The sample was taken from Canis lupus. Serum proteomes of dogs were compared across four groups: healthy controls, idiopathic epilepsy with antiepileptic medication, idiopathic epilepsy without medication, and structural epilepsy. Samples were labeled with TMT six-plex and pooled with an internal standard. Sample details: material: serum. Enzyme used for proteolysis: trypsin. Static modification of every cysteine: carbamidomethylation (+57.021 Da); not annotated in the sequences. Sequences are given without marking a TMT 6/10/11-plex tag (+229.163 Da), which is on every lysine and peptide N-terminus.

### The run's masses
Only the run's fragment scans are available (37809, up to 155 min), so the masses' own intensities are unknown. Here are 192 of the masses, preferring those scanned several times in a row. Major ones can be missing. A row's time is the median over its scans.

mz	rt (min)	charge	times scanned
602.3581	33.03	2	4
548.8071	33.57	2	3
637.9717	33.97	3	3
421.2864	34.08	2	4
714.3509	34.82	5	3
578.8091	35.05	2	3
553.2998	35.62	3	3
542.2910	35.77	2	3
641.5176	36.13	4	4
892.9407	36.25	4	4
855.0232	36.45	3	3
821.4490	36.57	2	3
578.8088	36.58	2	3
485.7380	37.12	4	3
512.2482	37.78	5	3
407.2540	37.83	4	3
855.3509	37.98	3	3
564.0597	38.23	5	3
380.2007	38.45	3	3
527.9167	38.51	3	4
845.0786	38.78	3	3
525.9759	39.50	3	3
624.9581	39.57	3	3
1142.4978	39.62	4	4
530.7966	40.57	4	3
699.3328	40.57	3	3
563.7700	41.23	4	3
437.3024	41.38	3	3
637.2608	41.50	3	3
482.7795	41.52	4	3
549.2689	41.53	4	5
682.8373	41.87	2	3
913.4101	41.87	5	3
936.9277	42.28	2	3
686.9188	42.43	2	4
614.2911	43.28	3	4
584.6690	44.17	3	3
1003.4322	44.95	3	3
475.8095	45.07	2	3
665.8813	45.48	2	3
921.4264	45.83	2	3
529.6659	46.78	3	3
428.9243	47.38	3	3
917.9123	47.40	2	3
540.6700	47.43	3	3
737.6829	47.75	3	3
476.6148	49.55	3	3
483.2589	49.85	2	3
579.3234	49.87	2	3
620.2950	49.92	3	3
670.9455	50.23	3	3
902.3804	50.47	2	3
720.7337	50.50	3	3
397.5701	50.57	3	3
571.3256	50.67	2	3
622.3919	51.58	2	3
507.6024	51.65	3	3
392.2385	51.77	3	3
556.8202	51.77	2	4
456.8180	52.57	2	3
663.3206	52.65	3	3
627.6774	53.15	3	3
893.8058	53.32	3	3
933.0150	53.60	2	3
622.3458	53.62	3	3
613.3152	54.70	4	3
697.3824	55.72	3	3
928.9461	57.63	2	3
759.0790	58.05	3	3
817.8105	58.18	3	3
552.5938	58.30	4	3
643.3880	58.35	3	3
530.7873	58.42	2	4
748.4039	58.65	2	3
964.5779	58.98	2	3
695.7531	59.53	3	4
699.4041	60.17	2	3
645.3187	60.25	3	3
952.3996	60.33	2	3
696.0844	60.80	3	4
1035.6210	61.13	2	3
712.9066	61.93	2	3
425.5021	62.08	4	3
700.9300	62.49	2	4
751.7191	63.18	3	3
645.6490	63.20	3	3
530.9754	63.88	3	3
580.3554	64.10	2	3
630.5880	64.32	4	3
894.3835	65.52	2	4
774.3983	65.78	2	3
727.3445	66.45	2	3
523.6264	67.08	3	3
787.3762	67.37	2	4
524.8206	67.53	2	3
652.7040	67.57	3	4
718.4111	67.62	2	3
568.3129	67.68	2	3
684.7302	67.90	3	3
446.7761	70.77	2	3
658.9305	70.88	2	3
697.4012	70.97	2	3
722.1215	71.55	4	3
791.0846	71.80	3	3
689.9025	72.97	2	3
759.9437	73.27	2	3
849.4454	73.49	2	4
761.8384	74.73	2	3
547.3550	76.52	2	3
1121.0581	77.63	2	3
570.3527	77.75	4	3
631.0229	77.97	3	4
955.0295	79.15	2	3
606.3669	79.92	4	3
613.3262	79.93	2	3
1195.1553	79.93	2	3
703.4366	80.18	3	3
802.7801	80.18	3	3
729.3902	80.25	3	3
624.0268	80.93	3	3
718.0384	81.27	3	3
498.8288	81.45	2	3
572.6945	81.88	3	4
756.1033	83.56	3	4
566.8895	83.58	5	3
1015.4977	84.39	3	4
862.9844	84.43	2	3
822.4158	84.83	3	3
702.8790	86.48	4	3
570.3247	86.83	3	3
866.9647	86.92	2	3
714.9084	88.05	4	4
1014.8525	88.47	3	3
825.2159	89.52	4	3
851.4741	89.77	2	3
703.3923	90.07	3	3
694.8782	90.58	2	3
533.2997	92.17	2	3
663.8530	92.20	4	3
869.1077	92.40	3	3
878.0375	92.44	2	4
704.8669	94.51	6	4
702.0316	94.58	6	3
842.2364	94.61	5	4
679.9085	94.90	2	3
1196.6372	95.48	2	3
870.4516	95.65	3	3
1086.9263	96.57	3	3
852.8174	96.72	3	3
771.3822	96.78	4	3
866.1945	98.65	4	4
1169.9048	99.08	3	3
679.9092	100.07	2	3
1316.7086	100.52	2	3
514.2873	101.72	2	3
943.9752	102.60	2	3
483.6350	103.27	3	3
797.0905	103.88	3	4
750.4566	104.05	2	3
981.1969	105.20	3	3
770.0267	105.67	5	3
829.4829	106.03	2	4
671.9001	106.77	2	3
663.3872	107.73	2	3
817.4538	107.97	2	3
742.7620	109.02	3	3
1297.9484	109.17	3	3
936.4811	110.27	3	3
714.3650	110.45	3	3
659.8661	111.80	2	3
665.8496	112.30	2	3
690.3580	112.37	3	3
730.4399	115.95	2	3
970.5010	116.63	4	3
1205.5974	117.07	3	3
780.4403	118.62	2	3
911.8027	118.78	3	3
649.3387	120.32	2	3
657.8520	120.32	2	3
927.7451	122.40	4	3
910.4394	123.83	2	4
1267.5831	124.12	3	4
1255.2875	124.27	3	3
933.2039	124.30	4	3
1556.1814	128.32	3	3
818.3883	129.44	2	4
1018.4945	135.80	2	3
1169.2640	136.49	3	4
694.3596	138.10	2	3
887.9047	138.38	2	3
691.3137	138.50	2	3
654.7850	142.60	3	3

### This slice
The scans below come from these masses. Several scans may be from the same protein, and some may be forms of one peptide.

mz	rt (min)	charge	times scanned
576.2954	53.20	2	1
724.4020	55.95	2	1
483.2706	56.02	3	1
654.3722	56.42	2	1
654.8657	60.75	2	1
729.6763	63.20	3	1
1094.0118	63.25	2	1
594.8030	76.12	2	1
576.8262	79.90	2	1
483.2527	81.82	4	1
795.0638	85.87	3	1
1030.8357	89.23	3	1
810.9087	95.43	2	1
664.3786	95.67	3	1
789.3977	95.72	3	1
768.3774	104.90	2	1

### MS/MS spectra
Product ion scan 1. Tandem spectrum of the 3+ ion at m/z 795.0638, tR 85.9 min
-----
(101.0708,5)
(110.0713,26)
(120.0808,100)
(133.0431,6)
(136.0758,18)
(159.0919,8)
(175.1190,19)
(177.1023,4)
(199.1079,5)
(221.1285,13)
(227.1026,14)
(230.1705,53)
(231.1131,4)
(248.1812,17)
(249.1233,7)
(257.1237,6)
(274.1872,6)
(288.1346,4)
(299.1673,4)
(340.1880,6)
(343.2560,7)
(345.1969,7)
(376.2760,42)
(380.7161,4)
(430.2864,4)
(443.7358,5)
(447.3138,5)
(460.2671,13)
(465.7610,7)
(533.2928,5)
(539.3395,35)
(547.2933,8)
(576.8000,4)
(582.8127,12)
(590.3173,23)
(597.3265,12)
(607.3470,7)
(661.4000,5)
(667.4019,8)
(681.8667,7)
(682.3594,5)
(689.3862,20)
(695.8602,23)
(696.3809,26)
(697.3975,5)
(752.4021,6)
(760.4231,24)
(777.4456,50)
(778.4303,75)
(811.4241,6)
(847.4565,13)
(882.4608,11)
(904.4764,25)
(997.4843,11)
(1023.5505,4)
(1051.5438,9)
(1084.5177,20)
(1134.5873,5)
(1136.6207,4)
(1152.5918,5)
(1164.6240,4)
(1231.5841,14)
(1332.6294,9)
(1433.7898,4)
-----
What each peak is:
| m/z | ion |
|---|---|
| 175.1190 | y1+ |
| 274.1872 | y2+ |
| 460.2671 | y3+ |
| 547.2933 | y4+ |
| 343.2560 | b1+ |
| 430.2864 | b2+ |
| 590.3173 | b3+ |
| 689.3862 | b4+ |
| 760.4231 | b5+ |
| 847.4565 | b6+ |
| 904.4764 | b7+ |
| 120.0808 | F immonium |
| 133.0431 | C(cam) immonium |
| 136.0758 | Y immonium |
| 159.0919 | W immonium |
| 230.1705 | tag ion |
What it could be:
1) LSCVASGLTFSSYSM[+15.9949]SWVR (0.45)
From: Ig-like domain-containing protein (A0A8P0P539), if the peptide is right

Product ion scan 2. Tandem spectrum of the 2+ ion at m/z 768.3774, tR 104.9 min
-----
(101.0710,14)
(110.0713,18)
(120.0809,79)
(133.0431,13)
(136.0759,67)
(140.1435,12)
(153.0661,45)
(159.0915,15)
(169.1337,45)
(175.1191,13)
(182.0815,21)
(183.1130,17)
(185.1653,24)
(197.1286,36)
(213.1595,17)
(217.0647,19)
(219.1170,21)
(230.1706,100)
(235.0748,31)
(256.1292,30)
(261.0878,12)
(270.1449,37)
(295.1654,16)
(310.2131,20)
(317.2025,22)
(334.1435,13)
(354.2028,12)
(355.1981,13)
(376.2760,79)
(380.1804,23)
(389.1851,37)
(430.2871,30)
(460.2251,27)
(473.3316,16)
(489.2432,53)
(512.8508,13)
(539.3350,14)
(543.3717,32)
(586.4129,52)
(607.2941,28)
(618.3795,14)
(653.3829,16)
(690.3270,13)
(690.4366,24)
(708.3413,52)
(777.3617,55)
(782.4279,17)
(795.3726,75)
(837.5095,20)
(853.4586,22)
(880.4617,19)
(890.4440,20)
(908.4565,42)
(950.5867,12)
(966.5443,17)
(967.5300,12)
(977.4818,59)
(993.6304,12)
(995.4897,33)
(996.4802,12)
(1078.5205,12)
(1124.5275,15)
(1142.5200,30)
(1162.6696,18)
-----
What each peak is: -
What it could be: no confident match

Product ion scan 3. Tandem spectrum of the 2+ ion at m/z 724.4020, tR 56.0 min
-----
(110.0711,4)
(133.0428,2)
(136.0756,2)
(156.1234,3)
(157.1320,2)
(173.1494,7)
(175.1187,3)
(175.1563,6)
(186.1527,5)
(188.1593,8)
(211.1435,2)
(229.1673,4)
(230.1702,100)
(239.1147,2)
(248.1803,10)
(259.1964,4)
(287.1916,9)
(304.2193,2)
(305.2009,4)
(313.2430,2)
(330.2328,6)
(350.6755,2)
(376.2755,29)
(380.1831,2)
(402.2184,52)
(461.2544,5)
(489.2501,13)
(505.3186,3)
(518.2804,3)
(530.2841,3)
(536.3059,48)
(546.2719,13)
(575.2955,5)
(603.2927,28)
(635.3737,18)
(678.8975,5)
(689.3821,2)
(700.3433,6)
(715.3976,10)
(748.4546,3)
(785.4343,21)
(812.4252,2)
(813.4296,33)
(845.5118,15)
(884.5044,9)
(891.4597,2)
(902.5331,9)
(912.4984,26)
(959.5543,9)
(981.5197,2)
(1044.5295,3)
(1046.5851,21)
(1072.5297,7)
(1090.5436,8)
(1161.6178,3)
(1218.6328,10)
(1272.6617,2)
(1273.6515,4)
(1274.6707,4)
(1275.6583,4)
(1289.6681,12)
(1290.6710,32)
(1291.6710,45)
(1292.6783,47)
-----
What each peak is:
| m/z | ion |
|---|---|
| 376.2755 | y1+ |
| 536.3059 | y2+ |
| 635.3737 | y3+ |
| 748.4546 | y4+ |
| 845.5118 | y5+ |
| 902.5331 | y6+ |
| 959.5543 | y7+ |
| 1046.5851 | y8+ |
| 1161.6178 | y9+ |
| 287.1916 | b1+ |
| 402.2184 | b2+ |
| 489.2501 | b3+ |
| 546.2719 | b4+ |
| 603.2927 | b5+ |
| 700.3433 | b6+ |
| 813.4296 | b7+ |
| 912.4984 | b8+ |
| 1072.5297 | b9+ |
| 259.1964 | a1+ |
| 461.2544 | a3+ |
| 518.2804 | a4+ |
| 575.2955 | a5+ |
| 785.4343 | a7+ |
| 884.5044 | a8+ |
| 1044.5295 | a9+ |
| 715.3976 | precursor-H2O++ |
| 211.1435 | internal PL |
| 133.0428 | C(cam) immonium |
| 230.1702 | tag ion |
What it could be:
1) GDSGGPLVCK (0.99)
From: Complement factor I (CFI, A0A8I3Q318)

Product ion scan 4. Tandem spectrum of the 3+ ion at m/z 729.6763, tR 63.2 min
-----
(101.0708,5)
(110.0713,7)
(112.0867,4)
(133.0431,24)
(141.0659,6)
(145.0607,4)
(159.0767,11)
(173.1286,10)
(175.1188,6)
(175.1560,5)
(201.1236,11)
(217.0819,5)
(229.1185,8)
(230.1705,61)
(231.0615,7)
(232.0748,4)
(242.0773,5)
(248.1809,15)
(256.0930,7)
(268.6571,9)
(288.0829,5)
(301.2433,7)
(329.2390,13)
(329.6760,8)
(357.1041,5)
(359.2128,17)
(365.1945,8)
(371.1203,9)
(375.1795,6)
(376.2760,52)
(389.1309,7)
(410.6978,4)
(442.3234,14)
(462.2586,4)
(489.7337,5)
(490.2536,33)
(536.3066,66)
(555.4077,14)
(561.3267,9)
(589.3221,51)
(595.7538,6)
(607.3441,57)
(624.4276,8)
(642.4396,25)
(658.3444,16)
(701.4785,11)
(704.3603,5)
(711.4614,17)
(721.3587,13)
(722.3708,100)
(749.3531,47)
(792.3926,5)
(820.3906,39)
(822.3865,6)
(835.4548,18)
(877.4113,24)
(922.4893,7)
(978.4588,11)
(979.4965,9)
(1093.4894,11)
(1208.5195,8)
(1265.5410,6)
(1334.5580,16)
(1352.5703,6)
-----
What each peak is:
| m/z | ion |
|---|---|
| 376.2760 | y1+ |
| 536.3066 | y2+ |
| 268.6571 | y2++ |
| 607.3441 | y3+ |
| 722.3708 | y4+ |
| 835.4548 | y5+ |
| 922.4893 | y6+ |
| 359.2128 | b1+ |
| 490.2536 | b2+ |
| 589.3221 | b3+ |
| 749.3531 | b4+ |
| 820.3906 | b5+ |
| 877.4113 | b6+ |
| 978.4588 | b7+ |
| 1093.4894 | b8+ |
| 1208.5195 | b9+ |
| 1265.5410 | b10+ |
| 1352.5703 | b11+ |
| 704.3603 | y4-H2O+ |
| 1334.5580 | b11-H2O+ |
| 462.2586 | a2+ |
| 561.3267 | a3+ |
| 721.3587 | a4+ |
| 792.3926 | a5+ |
| 141.0659 | internal GT-H2O |
| 145.0607 | internal GS |
| 159.0767 | internal GT |
| 173.1286 | internal SI-CO |
| 201.1236 | internal SI |
| 217.0819 | internal TD |
| 229.1185 | internal ID |
| 231.0615 | internal DD |
| 232.0748 | internal CA |
| 288.0829 | internal DDG |
| 389.1309 | internal GTDD |
| 133.0431 | C(cam) immonium |
| 230.1705 | tag ion |
What it could be:
1) EMVCAGTDDGSIDACK (0.99)
From: Complement factor I (CFI, A0A8I3Q318)

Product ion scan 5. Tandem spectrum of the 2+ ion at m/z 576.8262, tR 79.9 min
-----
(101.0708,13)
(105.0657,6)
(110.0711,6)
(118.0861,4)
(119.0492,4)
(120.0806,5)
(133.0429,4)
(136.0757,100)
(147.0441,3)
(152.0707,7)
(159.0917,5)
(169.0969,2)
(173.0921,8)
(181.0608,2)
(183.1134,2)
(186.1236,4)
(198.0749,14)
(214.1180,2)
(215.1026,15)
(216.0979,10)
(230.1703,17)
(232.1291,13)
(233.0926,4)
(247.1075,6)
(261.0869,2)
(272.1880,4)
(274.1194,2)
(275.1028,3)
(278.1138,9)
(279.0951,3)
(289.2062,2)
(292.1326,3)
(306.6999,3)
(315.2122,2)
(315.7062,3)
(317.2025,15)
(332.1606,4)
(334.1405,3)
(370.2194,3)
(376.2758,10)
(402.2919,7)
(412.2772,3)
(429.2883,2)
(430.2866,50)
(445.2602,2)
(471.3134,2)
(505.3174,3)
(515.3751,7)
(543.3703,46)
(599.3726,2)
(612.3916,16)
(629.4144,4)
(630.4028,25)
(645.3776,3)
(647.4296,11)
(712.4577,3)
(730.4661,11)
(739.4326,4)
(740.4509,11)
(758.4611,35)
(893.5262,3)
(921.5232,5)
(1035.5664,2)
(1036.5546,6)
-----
What each peak is:
| m/z | ion |
|---|---|
| 118.0861 | y1+ |
| 232.1291 | y2+ |
| 317.2025 | b1+ |
| 430.2866 | b2+ |
| 543.3703 | b3+ |
| 630.4028 | b4+ |
| 758.4611 | b5+ |
| 921.5232 | b6+ |
| 1035.5664 | b7+ |
| 214.1180 | y2-H2O+ |
| 215.1026 | y2-NH3+ |
| 412.2772 | b2-H2O+ |
| 612.3916 | b4-H2O+ |
| 740.4509 | b5-H2O+ |
| 289.2062 | a1+ |
| 402.2919 | a2+ |
| 515.3751 | a3+ |
| 730.4661 | a5+ |
| 893.5262 | a6+ |
| 216.0979 | internal SQ |
| 278.1138 | internal YN |
| 101.0708 | Q immonium |
| 136.0757 | Y immonium |
| 230.1703 | tag ion |
What it could be:
1) SLISQYNV (0.99)
From: Complement factor I (CFI, A0A8I3Q318)

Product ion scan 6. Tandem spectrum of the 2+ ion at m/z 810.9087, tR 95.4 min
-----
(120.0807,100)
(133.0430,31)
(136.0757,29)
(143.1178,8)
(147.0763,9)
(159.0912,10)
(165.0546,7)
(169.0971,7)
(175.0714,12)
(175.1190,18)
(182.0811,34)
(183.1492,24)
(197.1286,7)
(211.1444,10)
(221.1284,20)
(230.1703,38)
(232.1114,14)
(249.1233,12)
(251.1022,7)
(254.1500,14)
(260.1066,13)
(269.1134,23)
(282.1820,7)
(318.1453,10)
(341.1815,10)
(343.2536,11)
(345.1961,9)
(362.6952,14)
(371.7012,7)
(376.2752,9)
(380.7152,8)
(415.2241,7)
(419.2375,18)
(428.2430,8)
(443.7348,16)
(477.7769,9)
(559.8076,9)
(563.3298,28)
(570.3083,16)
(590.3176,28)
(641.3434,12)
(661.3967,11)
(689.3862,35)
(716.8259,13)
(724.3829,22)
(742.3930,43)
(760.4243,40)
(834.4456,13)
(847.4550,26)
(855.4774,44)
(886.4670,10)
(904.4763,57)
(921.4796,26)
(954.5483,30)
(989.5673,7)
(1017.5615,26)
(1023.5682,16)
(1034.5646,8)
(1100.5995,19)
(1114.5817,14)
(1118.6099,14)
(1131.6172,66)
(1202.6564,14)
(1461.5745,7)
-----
What each peak is:
| m/z | ion |
|---|---|
| 182.0811 | y1+ |
| 269.1134 | y2+ |
| 343.2536 | b1+ |
| 590.3176 | b3+ |
| 689.3862 | b4+ |
| 760.4243 | b5+ |
| 847.4550 | b6+ |
| 904.4763 | b7+ |
| 1017.5615 | b8+ |
| 1118.6099 | b9+ |
| 251.1022 | y2-H2O+ |
| 886.4670 | b7-H2O+ |
| 1100.5995 | b9-H2O+ |
| 989.5673 | a8+ |
| 120.0807 | F immonium |
| 133.0430 | C(cam) immonium |
| 136.0757 | Y immonium |
| 230.1703 | tag ion |
What it could be:
1) LSCVASGLTFSSY (0.99)
From: Ig-like domain-containing protein (A0A8P0P539)

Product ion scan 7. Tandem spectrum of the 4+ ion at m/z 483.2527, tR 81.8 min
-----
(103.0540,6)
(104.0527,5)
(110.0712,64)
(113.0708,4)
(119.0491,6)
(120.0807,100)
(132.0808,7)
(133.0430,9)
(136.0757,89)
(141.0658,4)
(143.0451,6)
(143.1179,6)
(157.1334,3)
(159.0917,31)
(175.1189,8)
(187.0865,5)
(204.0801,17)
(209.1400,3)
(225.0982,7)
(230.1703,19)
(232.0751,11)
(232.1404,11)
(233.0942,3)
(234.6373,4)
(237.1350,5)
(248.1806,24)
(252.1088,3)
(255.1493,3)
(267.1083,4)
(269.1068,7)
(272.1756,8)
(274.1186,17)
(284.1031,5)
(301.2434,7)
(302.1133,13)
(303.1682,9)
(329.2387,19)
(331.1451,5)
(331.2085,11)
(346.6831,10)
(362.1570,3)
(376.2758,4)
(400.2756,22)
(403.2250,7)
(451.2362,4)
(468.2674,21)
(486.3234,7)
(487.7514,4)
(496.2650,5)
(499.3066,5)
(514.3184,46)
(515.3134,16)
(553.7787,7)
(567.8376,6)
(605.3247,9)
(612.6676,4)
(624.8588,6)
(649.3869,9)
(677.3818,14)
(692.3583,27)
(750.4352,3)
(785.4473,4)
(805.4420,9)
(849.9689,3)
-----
What each peak is:
| m/z | ion |
|---|---|
| 175.1189 | y1+ |
| 232.1404 | y2+ |
| 331.2085 | y3+ |
| 468.2674 | y4+ |
| 234.6373 | y4++ |
| 605.3247 | y5+ |
| 303.1682 | y5++ |
| 692.3583 | y6+ |
| 346.6831 | y6++ |
| 805.4420 | y7+ |
| 403.2250 | y7++ |
| 496.2650 | y8++ |
| 553.7787 | y9++ |
| 329.2387 | b1+ |
| 400.2756 | b2+ |
| 514.3184 | b3+ |
| 677.3818 | b4+ |
| 451.2362 | y4-NH3+ |
| 487.7514 | y8-NH3++ |
| 301.2434 | a1+ |
| 486.3234 | a3+ |
| 649.3869 | a4+ |
| 209.1400 | internal HV-CO |
| 225.0982 | internal SH |
| 237.1350 | internal HV |
| 274.1186 | internal DW-CO |
| 302.1133 | internal DW |
| 362.1570 | internal SHH |
| 110.0712 | H immonium |
| 120.0807 | F immonium |
| 136.0757 | Y immonium |
| 159.0917 | W immonium |
| 230.1703 | tag ion |
What it could be:
1) VANYFDWISHHVGR (0.99)
From: Complement factor I (CFI, A0A8I3Q318)

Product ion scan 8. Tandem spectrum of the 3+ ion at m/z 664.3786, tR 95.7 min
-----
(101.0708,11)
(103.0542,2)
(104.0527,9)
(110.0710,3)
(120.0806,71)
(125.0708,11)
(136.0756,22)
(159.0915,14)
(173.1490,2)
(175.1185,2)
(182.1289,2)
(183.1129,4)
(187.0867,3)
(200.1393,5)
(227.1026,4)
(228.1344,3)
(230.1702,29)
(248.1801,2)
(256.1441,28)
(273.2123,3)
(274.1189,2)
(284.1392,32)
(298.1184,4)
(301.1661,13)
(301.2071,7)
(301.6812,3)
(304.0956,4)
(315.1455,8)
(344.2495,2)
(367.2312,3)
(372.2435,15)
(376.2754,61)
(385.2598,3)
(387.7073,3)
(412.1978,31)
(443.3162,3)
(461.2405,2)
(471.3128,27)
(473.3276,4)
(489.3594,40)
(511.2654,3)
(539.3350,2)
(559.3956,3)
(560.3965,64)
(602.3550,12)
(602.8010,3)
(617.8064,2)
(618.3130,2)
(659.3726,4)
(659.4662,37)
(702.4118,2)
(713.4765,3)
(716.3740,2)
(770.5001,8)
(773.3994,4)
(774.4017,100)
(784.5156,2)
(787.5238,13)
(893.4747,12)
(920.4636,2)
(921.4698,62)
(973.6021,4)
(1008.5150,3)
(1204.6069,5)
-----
What each peak is:
| m/z | ion |
|---|---|
| 376.2754 | y1+ |
| 489.3594 | y2+ |
| 560.3965 | y3+ |
| 659.4662 | y4+ |
| 787.5238 | y5+ |
| 973.6021 | y6+ |
| 301.2071 | b1+ |
| 372.2435 | b2+ |
| 471.3128 | b3+ |
| 602.3550 | b4+ |
| 659.3726 | b5+ |
| 774.4017 | b6+ |
| 921.4698 | b7+ |
| 1204.6069 | b9+ |
| 770.5001 | y5-NH3+ |
| 273.2123 | a1+ |
| 344.2495 | a2+ |
| 443.3162 | a3+ |
| 893.4747 | a7+ |
| 200.1393 | internal QV-CO |
| 228.1344 | internal QV |
| 256.1441 | internal PW-CO |
| 284.1392 | internal PW |
| 304.0956 | internal MGD |
| 315.1455 | internal WQ |
| 412.1978 | internal PWQ |
| 511.2654 | internal PWQV |
| 101.0708 | Q immonium |
| 104.0527 | M immonium |
| 120.0806 | F immonium |
| 159.0915 | W immonium |
| 230.1702 | tag ion |
What it could be:
1) AAVMGDFPWQVAIK (0.99)
From: Complement factor I (CFI, A0A8I3Q318)

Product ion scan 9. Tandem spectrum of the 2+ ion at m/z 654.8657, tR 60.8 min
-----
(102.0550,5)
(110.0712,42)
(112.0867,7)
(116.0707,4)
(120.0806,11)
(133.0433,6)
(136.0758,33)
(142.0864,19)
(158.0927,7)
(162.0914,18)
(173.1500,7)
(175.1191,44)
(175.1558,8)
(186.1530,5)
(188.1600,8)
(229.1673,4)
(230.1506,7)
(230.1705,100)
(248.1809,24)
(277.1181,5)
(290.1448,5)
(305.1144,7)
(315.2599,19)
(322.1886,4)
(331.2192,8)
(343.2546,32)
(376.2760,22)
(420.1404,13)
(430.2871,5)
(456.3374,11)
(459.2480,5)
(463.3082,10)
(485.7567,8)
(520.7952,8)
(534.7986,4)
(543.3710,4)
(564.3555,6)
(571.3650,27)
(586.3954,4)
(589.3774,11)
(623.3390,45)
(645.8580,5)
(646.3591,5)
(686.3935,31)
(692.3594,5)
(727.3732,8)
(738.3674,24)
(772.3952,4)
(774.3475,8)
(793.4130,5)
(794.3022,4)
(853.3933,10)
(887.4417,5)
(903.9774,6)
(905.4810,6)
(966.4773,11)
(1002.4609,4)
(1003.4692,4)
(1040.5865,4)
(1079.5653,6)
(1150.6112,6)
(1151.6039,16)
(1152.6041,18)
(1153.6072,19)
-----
What each peak is:
| m/z | ion |
|---|---|
| 376.2760 | y1+ |
| 463.3082 | y2+ |
| 623.3390 | y3+ |
| 738.3674 | y4+ |
| 853.3933 | y5+ |
| 966.4773 | y6+ |
| 343.2546 | b1+ |
| 456.3374 | b2+ |
| 571.3650 | b3+ |
| 686.3935 | b4+ |
| 315.2599 | a1+ |
| 543.3710 | a3+ |
| 645.8580 | precursor-H2O++ |
| 646.3591 | precursor-NH3++ |
| 133.0433 | C(cam) immonium |
| 230.1705 | tag ion |
What it could be:
1) LIDN[+0.9840]CSK (0.99)
From: Complement factor I (CFI, A0A8I3Q318)

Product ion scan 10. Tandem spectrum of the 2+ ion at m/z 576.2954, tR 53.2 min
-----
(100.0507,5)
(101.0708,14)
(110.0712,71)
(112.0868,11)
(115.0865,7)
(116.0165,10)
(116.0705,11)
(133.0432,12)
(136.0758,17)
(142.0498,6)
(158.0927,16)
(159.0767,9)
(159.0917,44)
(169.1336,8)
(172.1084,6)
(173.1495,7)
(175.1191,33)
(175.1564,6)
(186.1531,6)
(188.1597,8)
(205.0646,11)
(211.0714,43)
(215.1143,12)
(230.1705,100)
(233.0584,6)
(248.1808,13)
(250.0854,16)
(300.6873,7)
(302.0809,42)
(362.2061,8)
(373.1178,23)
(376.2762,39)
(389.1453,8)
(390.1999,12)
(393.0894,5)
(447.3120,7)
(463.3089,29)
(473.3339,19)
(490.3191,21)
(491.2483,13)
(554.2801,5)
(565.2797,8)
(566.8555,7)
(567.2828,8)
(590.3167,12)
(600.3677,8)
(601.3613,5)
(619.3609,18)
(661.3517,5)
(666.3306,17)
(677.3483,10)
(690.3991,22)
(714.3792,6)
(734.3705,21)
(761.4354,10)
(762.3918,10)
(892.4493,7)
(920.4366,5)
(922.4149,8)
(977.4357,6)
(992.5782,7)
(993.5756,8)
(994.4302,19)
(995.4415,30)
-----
What each peak is:
| m/z | ion |
|---|---|
| 175.1191 | y1+ |
| 762.3918 | y7+ |
| 390.1999 | b1+ |
| 491.2483 | b2+ |
| 590.3167 | b3+ |
| 677.3483 | b4+ |
| 734.3705 | b5+ |
| 158.0927 | y1-NH3+ |
| 215.1143 | y2-NH3+ |
| 362.2061 | a1+ |
| 112.0868 | R-NH3 immonium |
| 133.0432 | C(cam) immonium |
| 159.0917 | W immonium |
| 230.1705 | tag ion |
What it could be:
1) CTVSGWGR (0.99)
From: Complement factor I (CFI, A0A8I3Q318)

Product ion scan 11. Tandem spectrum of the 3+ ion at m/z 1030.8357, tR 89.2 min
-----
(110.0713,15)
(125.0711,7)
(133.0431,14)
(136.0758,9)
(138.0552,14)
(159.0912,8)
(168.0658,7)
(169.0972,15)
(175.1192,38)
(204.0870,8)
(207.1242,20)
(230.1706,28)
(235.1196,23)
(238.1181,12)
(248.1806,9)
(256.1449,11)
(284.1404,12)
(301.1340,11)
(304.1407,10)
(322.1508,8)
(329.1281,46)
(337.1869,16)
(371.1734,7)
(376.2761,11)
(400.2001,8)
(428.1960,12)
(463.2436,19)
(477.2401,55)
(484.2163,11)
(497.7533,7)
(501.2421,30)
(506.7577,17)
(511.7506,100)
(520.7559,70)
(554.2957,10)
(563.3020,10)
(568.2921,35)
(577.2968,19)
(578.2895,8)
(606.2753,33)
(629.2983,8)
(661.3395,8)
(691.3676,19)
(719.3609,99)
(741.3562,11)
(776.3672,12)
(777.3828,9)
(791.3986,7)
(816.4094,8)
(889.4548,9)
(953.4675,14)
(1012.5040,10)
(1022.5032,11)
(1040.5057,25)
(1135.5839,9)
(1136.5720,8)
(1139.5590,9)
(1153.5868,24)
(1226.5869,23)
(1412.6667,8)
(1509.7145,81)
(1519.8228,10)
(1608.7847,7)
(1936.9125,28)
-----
What each peak is:
| m/z | ion |
|---|---|
| 175.1192 | y1+ |
| 501.2421 | y4+ |
| 629.2983 | y5+ |
| 776.3672 | y6+ |
| 889.4548 | y7+ |
| 1139.5590 | y9+ |
| 1226.5869 | y10+ |
| 1412.6667 | y11+ |
| 1509.7145 | y12+ |
| 1608.7847 | y13+ |
| 1936.9125 | y16+ |
| 606.2753 | b3+ |
| 719.3609 | b4+ |
| 816.4094 | b5+ |
| 953.4675 | b6+ |
| 477.2401 | b6++ |
| 1040.5057 | b7+ |
| 520.7559 | b7++ |
| 1153.5868 | b8+ |
| 577.2968 | b8++ |
| 661.3395 | b10++ |
| 741.3562 | b11++ |
| 484.2163 | y4-NH3+ |
| 1022.5032 | b7-H2O+ |
| 511.7506 | b7-H2O++ |
| 1135.5839 | b8-H2O+ |
| 568.2921 | b8-H2O++ |
| 578.2895 | a3+ |
| 691.3676 | a4+ |
| 1012.5040 | a7+ |
| 169.0972 | internal PA |
| 207.1242 | internal PH-CO |
| 235.1196 | internal PH |
| 256.1449 | internal PW-CO |
| 284.1404 | internal PW |
| 304.1407 | internal PHS-H2O |
| 322.1508 | internal PHS |
| 329.1281 | internal PAC |
| 371.1734 | internal PWS |
| 428.1960 | internal PACV |
| 110.0713 | H immonium |
| 133.0431 | C(cam) immonium |
| 136.0758 | Y immonium |
| 159.0912 | W immonium |
| 230.1706 | tag ion |
What it could be:
1) ECSLPHSIPACVPWSSYLFQPNDR selected as M+1 (0.99)
From: Complement factor I (CFI, A0A8I3Q318)

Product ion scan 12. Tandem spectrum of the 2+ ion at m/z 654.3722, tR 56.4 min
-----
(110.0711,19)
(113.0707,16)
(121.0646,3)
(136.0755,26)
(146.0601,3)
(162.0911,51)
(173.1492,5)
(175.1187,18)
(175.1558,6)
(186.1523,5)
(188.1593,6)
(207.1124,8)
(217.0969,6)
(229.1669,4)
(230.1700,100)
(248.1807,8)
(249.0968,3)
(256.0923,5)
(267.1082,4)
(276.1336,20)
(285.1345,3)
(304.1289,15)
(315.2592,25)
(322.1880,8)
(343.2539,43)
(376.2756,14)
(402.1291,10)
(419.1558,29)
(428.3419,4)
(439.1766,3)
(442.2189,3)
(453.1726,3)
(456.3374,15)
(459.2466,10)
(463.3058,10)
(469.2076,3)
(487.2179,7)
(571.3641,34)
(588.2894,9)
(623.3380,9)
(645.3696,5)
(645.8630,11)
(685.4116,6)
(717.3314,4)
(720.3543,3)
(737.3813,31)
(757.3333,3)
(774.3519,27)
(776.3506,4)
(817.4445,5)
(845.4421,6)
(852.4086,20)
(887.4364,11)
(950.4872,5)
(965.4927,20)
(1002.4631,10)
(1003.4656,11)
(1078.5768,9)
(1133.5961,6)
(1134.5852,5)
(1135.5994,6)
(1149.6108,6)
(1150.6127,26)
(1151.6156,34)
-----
Against scan 9, the neutral mass is about 0.99 Da lighter. The peaks in common include that scan's b1+, b2+, b3+, y1+, y2+ and y3+. Moved by the same mass: that scan's b4+ to 685.4116, y4+ to 737.3813, y5+ to 852.4086, y6+ to 965.4927.
What each peak is:
| m/z | ion |
|---|---|
| 376.2756 | y1+ |
| 463.3058 | y2+ |
| 623.3380 | y3+ |
| 737.3813 | y4+ |
| 852.4086 | y5+ |
| 965.4927 | y6+ |
| 343.2539 | b1+ |
| 456.3374 | b2+ |
| 571.3641 | b3+ |
| 685.4116 | b4+ |
| 845.4421 | b5+ |
| 720.3543 | y4-NH3+ |
| 315.2592 | a1+ |
| 428.3419 | a2+ |
| 817.4445 | a5+ |
| 645.3696 | precursor-H2O++ |
| 645.8630 | precursor-NH3++ |
| 230.1700 | tag ion |
What it could be:
1) LIDNCSK (0.99)
From: Complement factor I (CFI, A0A8I3Q318)

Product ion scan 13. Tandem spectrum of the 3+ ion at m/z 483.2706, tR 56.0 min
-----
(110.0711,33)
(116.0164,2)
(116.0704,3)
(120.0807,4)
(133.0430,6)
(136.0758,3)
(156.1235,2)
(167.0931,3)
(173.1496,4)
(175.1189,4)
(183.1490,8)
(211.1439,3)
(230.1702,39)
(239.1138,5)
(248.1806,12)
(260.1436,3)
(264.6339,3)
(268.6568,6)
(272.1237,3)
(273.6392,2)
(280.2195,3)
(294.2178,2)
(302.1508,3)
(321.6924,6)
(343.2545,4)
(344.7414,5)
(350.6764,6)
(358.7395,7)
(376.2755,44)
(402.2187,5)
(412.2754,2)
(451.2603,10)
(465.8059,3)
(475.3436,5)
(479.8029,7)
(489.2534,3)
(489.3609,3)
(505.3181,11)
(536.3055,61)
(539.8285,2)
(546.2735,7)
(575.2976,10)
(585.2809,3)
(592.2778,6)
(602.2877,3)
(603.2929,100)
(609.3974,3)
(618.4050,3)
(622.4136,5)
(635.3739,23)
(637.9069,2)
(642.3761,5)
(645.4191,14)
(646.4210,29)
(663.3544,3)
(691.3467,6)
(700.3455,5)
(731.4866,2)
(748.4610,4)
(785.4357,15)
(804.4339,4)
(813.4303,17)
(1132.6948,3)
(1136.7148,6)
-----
Same neutral mass as scan 3, in a different charge state and at about the same time. Shared peaks include that scan's b4+, b5+, b6+, b7+, y1+, y2+, y3+ and y4+.
What each peak is:
| m/z | ion |
|---|---|
| 376.2755 | y1+ |
| 536.3055 | y2+ |
| 268.6568 | y2++ |
| 635.3739 | y3+ |
| 748.4610 | y4+ |
| 402.2187 | b2+ |
| 489.2534 | b3+ |
| 546.2735 | b4+ |
| 603.2929 | b5+ |
| 700.3455 | b6+ |
| 813.4303 | b7+ |
| 260.1436 | y2-NH3++ |
| 585.2809 | b5-H2O+ |
| 575.2976 | a5+ |
| 785.4357 | a7+ |
| 183.1490 | internal PL-CO |
| 211.1439 | internal PL |
| 133.0430 | C(cam) immonium |
| 230.1702 | tag ion |
What it could be:
1) GDSGGPLVCK (0.99)
From: Complement factor I (CFI, A0A8I3Q318)

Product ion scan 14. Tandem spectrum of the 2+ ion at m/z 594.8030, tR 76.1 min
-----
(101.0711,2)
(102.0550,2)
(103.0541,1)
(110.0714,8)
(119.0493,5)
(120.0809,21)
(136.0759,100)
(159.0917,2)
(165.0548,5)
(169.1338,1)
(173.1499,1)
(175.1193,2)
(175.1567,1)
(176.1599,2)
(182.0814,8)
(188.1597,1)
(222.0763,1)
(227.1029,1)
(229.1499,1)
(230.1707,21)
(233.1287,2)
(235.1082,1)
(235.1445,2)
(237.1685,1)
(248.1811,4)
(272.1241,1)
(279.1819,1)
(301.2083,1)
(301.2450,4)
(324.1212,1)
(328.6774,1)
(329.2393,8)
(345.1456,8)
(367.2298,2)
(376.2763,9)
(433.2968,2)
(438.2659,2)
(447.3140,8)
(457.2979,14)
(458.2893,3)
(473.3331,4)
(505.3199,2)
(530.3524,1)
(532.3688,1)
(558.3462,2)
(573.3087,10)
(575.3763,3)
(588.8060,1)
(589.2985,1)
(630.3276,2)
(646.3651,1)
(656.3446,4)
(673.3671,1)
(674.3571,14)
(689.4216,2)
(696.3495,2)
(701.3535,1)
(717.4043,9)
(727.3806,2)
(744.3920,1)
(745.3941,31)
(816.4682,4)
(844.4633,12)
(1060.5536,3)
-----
What each peak is:
| m/z | ion |
|---|---|
| 182.0814 | y1+ |
| 345.1456 | y2+ |
| 329.2393 | b1+ |
| 573.3087 | b3+ |
| 674.3571 | b4+ |
| 745.3941 | b5+ |
| 844.4633 | b6+ |
| 656.3446 | b4-H2O+ |
| 727.3806 | b5-H2O+ |
| 301.2450 | a1+ |
| 646.3651 | a4+ |
| 717.4043 | a5+ |
| 816.4682 | a6+ |
| 102.0550 | E immonium |
| 136.0759 | Y immonium |
| 230.1707 | tag ion |
What it could be:
1) VEDTAVYY (0.99)
From: Ig heavy chain V region MOO (P01785)

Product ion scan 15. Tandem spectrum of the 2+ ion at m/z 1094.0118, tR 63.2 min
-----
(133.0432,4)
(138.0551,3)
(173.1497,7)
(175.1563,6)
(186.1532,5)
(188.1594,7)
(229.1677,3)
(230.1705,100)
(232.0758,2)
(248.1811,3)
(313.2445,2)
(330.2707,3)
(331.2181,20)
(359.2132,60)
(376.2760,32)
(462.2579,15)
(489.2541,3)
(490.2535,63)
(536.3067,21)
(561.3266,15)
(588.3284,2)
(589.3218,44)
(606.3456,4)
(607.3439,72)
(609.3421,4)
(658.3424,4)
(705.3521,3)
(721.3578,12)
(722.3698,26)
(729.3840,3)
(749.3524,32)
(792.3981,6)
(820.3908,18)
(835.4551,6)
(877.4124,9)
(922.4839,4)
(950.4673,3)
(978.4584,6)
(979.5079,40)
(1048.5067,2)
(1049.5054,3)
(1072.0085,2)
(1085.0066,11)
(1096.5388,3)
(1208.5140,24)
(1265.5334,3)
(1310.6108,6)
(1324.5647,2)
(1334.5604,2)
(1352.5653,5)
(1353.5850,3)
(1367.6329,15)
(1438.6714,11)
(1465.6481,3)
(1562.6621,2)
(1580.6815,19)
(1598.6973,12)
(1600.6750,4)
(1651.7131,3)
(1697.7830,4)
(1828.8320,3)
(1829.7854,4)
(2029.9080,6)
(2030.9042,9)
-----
Same neutral mass as scan 4, in a different charge state and at about the same time. Recurring here: that scan's b10+, b11+, y1+, y2+, y3+, y4+, y5+ and y6+.
What each peak is:
| m/z | ion |
|---|---|
| 376.2760 | y1+ |
| 536.3067 | y2+ |
| 607.3439 | y3+ |
| 722.3698 | y4+ |
| 835.4551 | y5+ |
| 922.4839 | y6+ |
| 979.5079 | y7+ |
| 1310.6108 | y10+ |
| 1367.6329 | y11+ |
| 1438.6714 | y12+ |
| 1598.6973 | y13+ |
| 1697.7830 | y14+ |
| 359.2132 | b1+ |
| 490.2535 | b2+ |
| 589.3218 | b3+ |
| 749.3524 | b4+ |
| 820.3908 | b5+ |
| 877.4124 | b6+ |
| 978.4584 | b7+ |
| 1208.5140 | b9+ |
| 1265.5334 | b10+ |
| 1352.5653 | b11+ |
| 1465.6481 | b12+ |
| 1580.6815 | b13+ |
| 1651.7131 | b14+ |
| 1334.5604 | b11-H2O+ |
| 1562.6621 | b13-H2O+ |
| 331.2181 | a1+ |
| 462.2579 | a2+ |
| 561.3266 | a3+ |
| 721.3578 | a4+ |
| 792.3981 | a5+ |
| 950.4673 | a7+ |
| 1324.5647 | a11+ |
| 1085.0066 | precursor-H2O++ |
| 232.0758 | internal CA |
| 133.0432 | C(cam) immonium |
| 230.1705 | tag ion |
What it could be:
1) EMVCAGTDDGSIDACK (0.99)
From: Complement factor I (CFI, A0A8I3Q318)

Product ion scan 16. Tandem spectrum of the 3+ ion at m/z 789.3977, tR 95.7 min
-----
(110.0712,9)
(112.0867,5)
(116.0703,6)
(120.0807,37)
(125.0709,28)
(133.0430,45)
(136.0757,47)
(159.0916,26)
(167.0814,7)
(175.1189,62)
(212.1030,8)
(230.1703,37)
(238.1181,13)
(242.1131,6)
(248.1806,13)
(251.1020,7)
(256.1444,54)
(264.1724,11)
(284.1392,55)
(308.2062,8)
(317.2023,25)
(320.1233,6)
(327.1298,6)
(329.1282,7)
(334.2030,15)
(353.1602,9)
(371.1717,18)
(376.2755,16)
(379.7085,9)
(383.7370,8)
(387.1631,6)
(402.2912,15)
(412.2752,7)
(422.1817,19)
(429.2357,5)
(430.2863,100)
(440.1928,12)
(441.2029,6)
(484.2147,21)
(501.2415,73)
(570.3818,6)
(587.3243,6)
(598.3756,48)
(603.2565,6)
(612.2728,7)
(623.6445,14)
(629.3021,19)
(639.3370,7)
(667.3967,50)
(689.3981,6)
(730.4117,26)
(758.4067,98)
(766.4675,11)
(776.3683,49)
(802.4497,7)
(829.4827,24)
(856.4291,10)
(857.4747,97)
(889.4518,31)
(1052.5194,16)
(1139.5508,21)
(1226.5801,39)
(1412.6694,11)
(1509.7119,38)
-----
What each peak is:
| m/z | ion |
|---|---|
| 175.1189 | y1+ |
| 501.2415 | y4+ |
| 629.3021 | y5+ |
| 776.3683 | y6+ |
| 889.4518 | y7+ |
| 1052.5194 | y8+ |
| 1139.5508 | y9+ |
| 1226.5801 | y10+ |
| 1412.6694 | y11+ |
| 1509.7119 | y12+ |
| 317.2023 | b1+ |
| 430.2863 | b2+ |
| 598.3756 | b4+ |
| 758.4067 | b5+ |
| 857.4747 | b6+ |
| 387.1631 | y3-NH3+ |
| 484.2147 | y4-NH3+ |
| 612.2728 | y5-NH3+ |
| 412.2752 | b2-H2O+ |
| 402.2912 | a2+ |
| 570.3818 | a4+ |
| 730.4117 | a5+ |
| 829.4827 | a6+ |
| 212.1030 | internal PN |
| 251.1020 | internal SY |
| 256.1444 | internal PW-CO |
| 284.1392 | internal PW |
| 327.1298 | internal PND |
| 329.1282 | internal PAC |
| 353.1602 | internal PWS-H2O |
| 371.1717 | internal PWS |
| 112.0867 | R-NH3 immonium |
| 120.0807 | F immonium |
| 133.0430 | C(cam) immonium |
| 136.0757 | Y immonium |
| 159.0916 | W immonium |
| 230.1703 | tag ion |
What it could be:
1) SIPACVPWSSYLFQPNDR (0.99)
From: Complement factor I (CFI, A0A8I3Q318)

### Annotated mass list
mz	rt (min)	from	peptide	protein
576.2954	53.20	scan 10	CTVSGWGR	CFI
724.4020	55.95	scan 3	GDSGGPLVCK	CFI
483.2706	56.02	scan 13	GDSGGPLVCK	CFI
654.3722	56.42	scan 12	LIDNCSK	CFI
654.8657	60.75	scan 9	LIDN[+0.9840]CSK	CFI
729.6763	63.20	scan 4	EMVCAGTDDGSIDACK	CFI
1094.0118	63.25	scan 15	EMVCAGTDDGSIDACK	CFI
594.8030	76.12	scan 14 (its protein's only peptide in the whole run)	VEDTAVYY	Ig heavy chain V region MOO (P01785) (rests on one peptide)
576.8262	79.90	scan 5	SLISQYNV	CFI
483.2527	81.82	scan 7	VANYFDWISHHVGR	CFI
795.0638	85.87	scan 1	LSCVASGLTFSSYSM[+15.9949]SWVR (only a guess)	Ig-like domain-containing protein (A0A8P0P539), if the peptide is right
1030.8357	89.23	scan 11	ECSLPHSIPACVPWSSYLFQPNDR selected as M+1	CFI
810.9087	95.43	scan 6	LSCVASGLTFSSY	Ig-like domain-containing protein (A0A8P0P539)
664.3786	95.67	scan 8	AAVMGDFPWQVAIK	CFI
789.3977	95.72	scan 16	SIPACVPWSSYLFQPNDR	CFI
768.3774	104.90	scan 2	no label	-

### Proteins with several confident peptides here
- Scans 3, 4, 5, 7, 8, 9, 10, 11, 12, 13, 15 and 16: 9 peptides of Complement factor I (CFI, A0A8I3Q318). These scans cover residues 362-375, 459-490, 507-513, 523-548 and 578-599 of its 599 residues.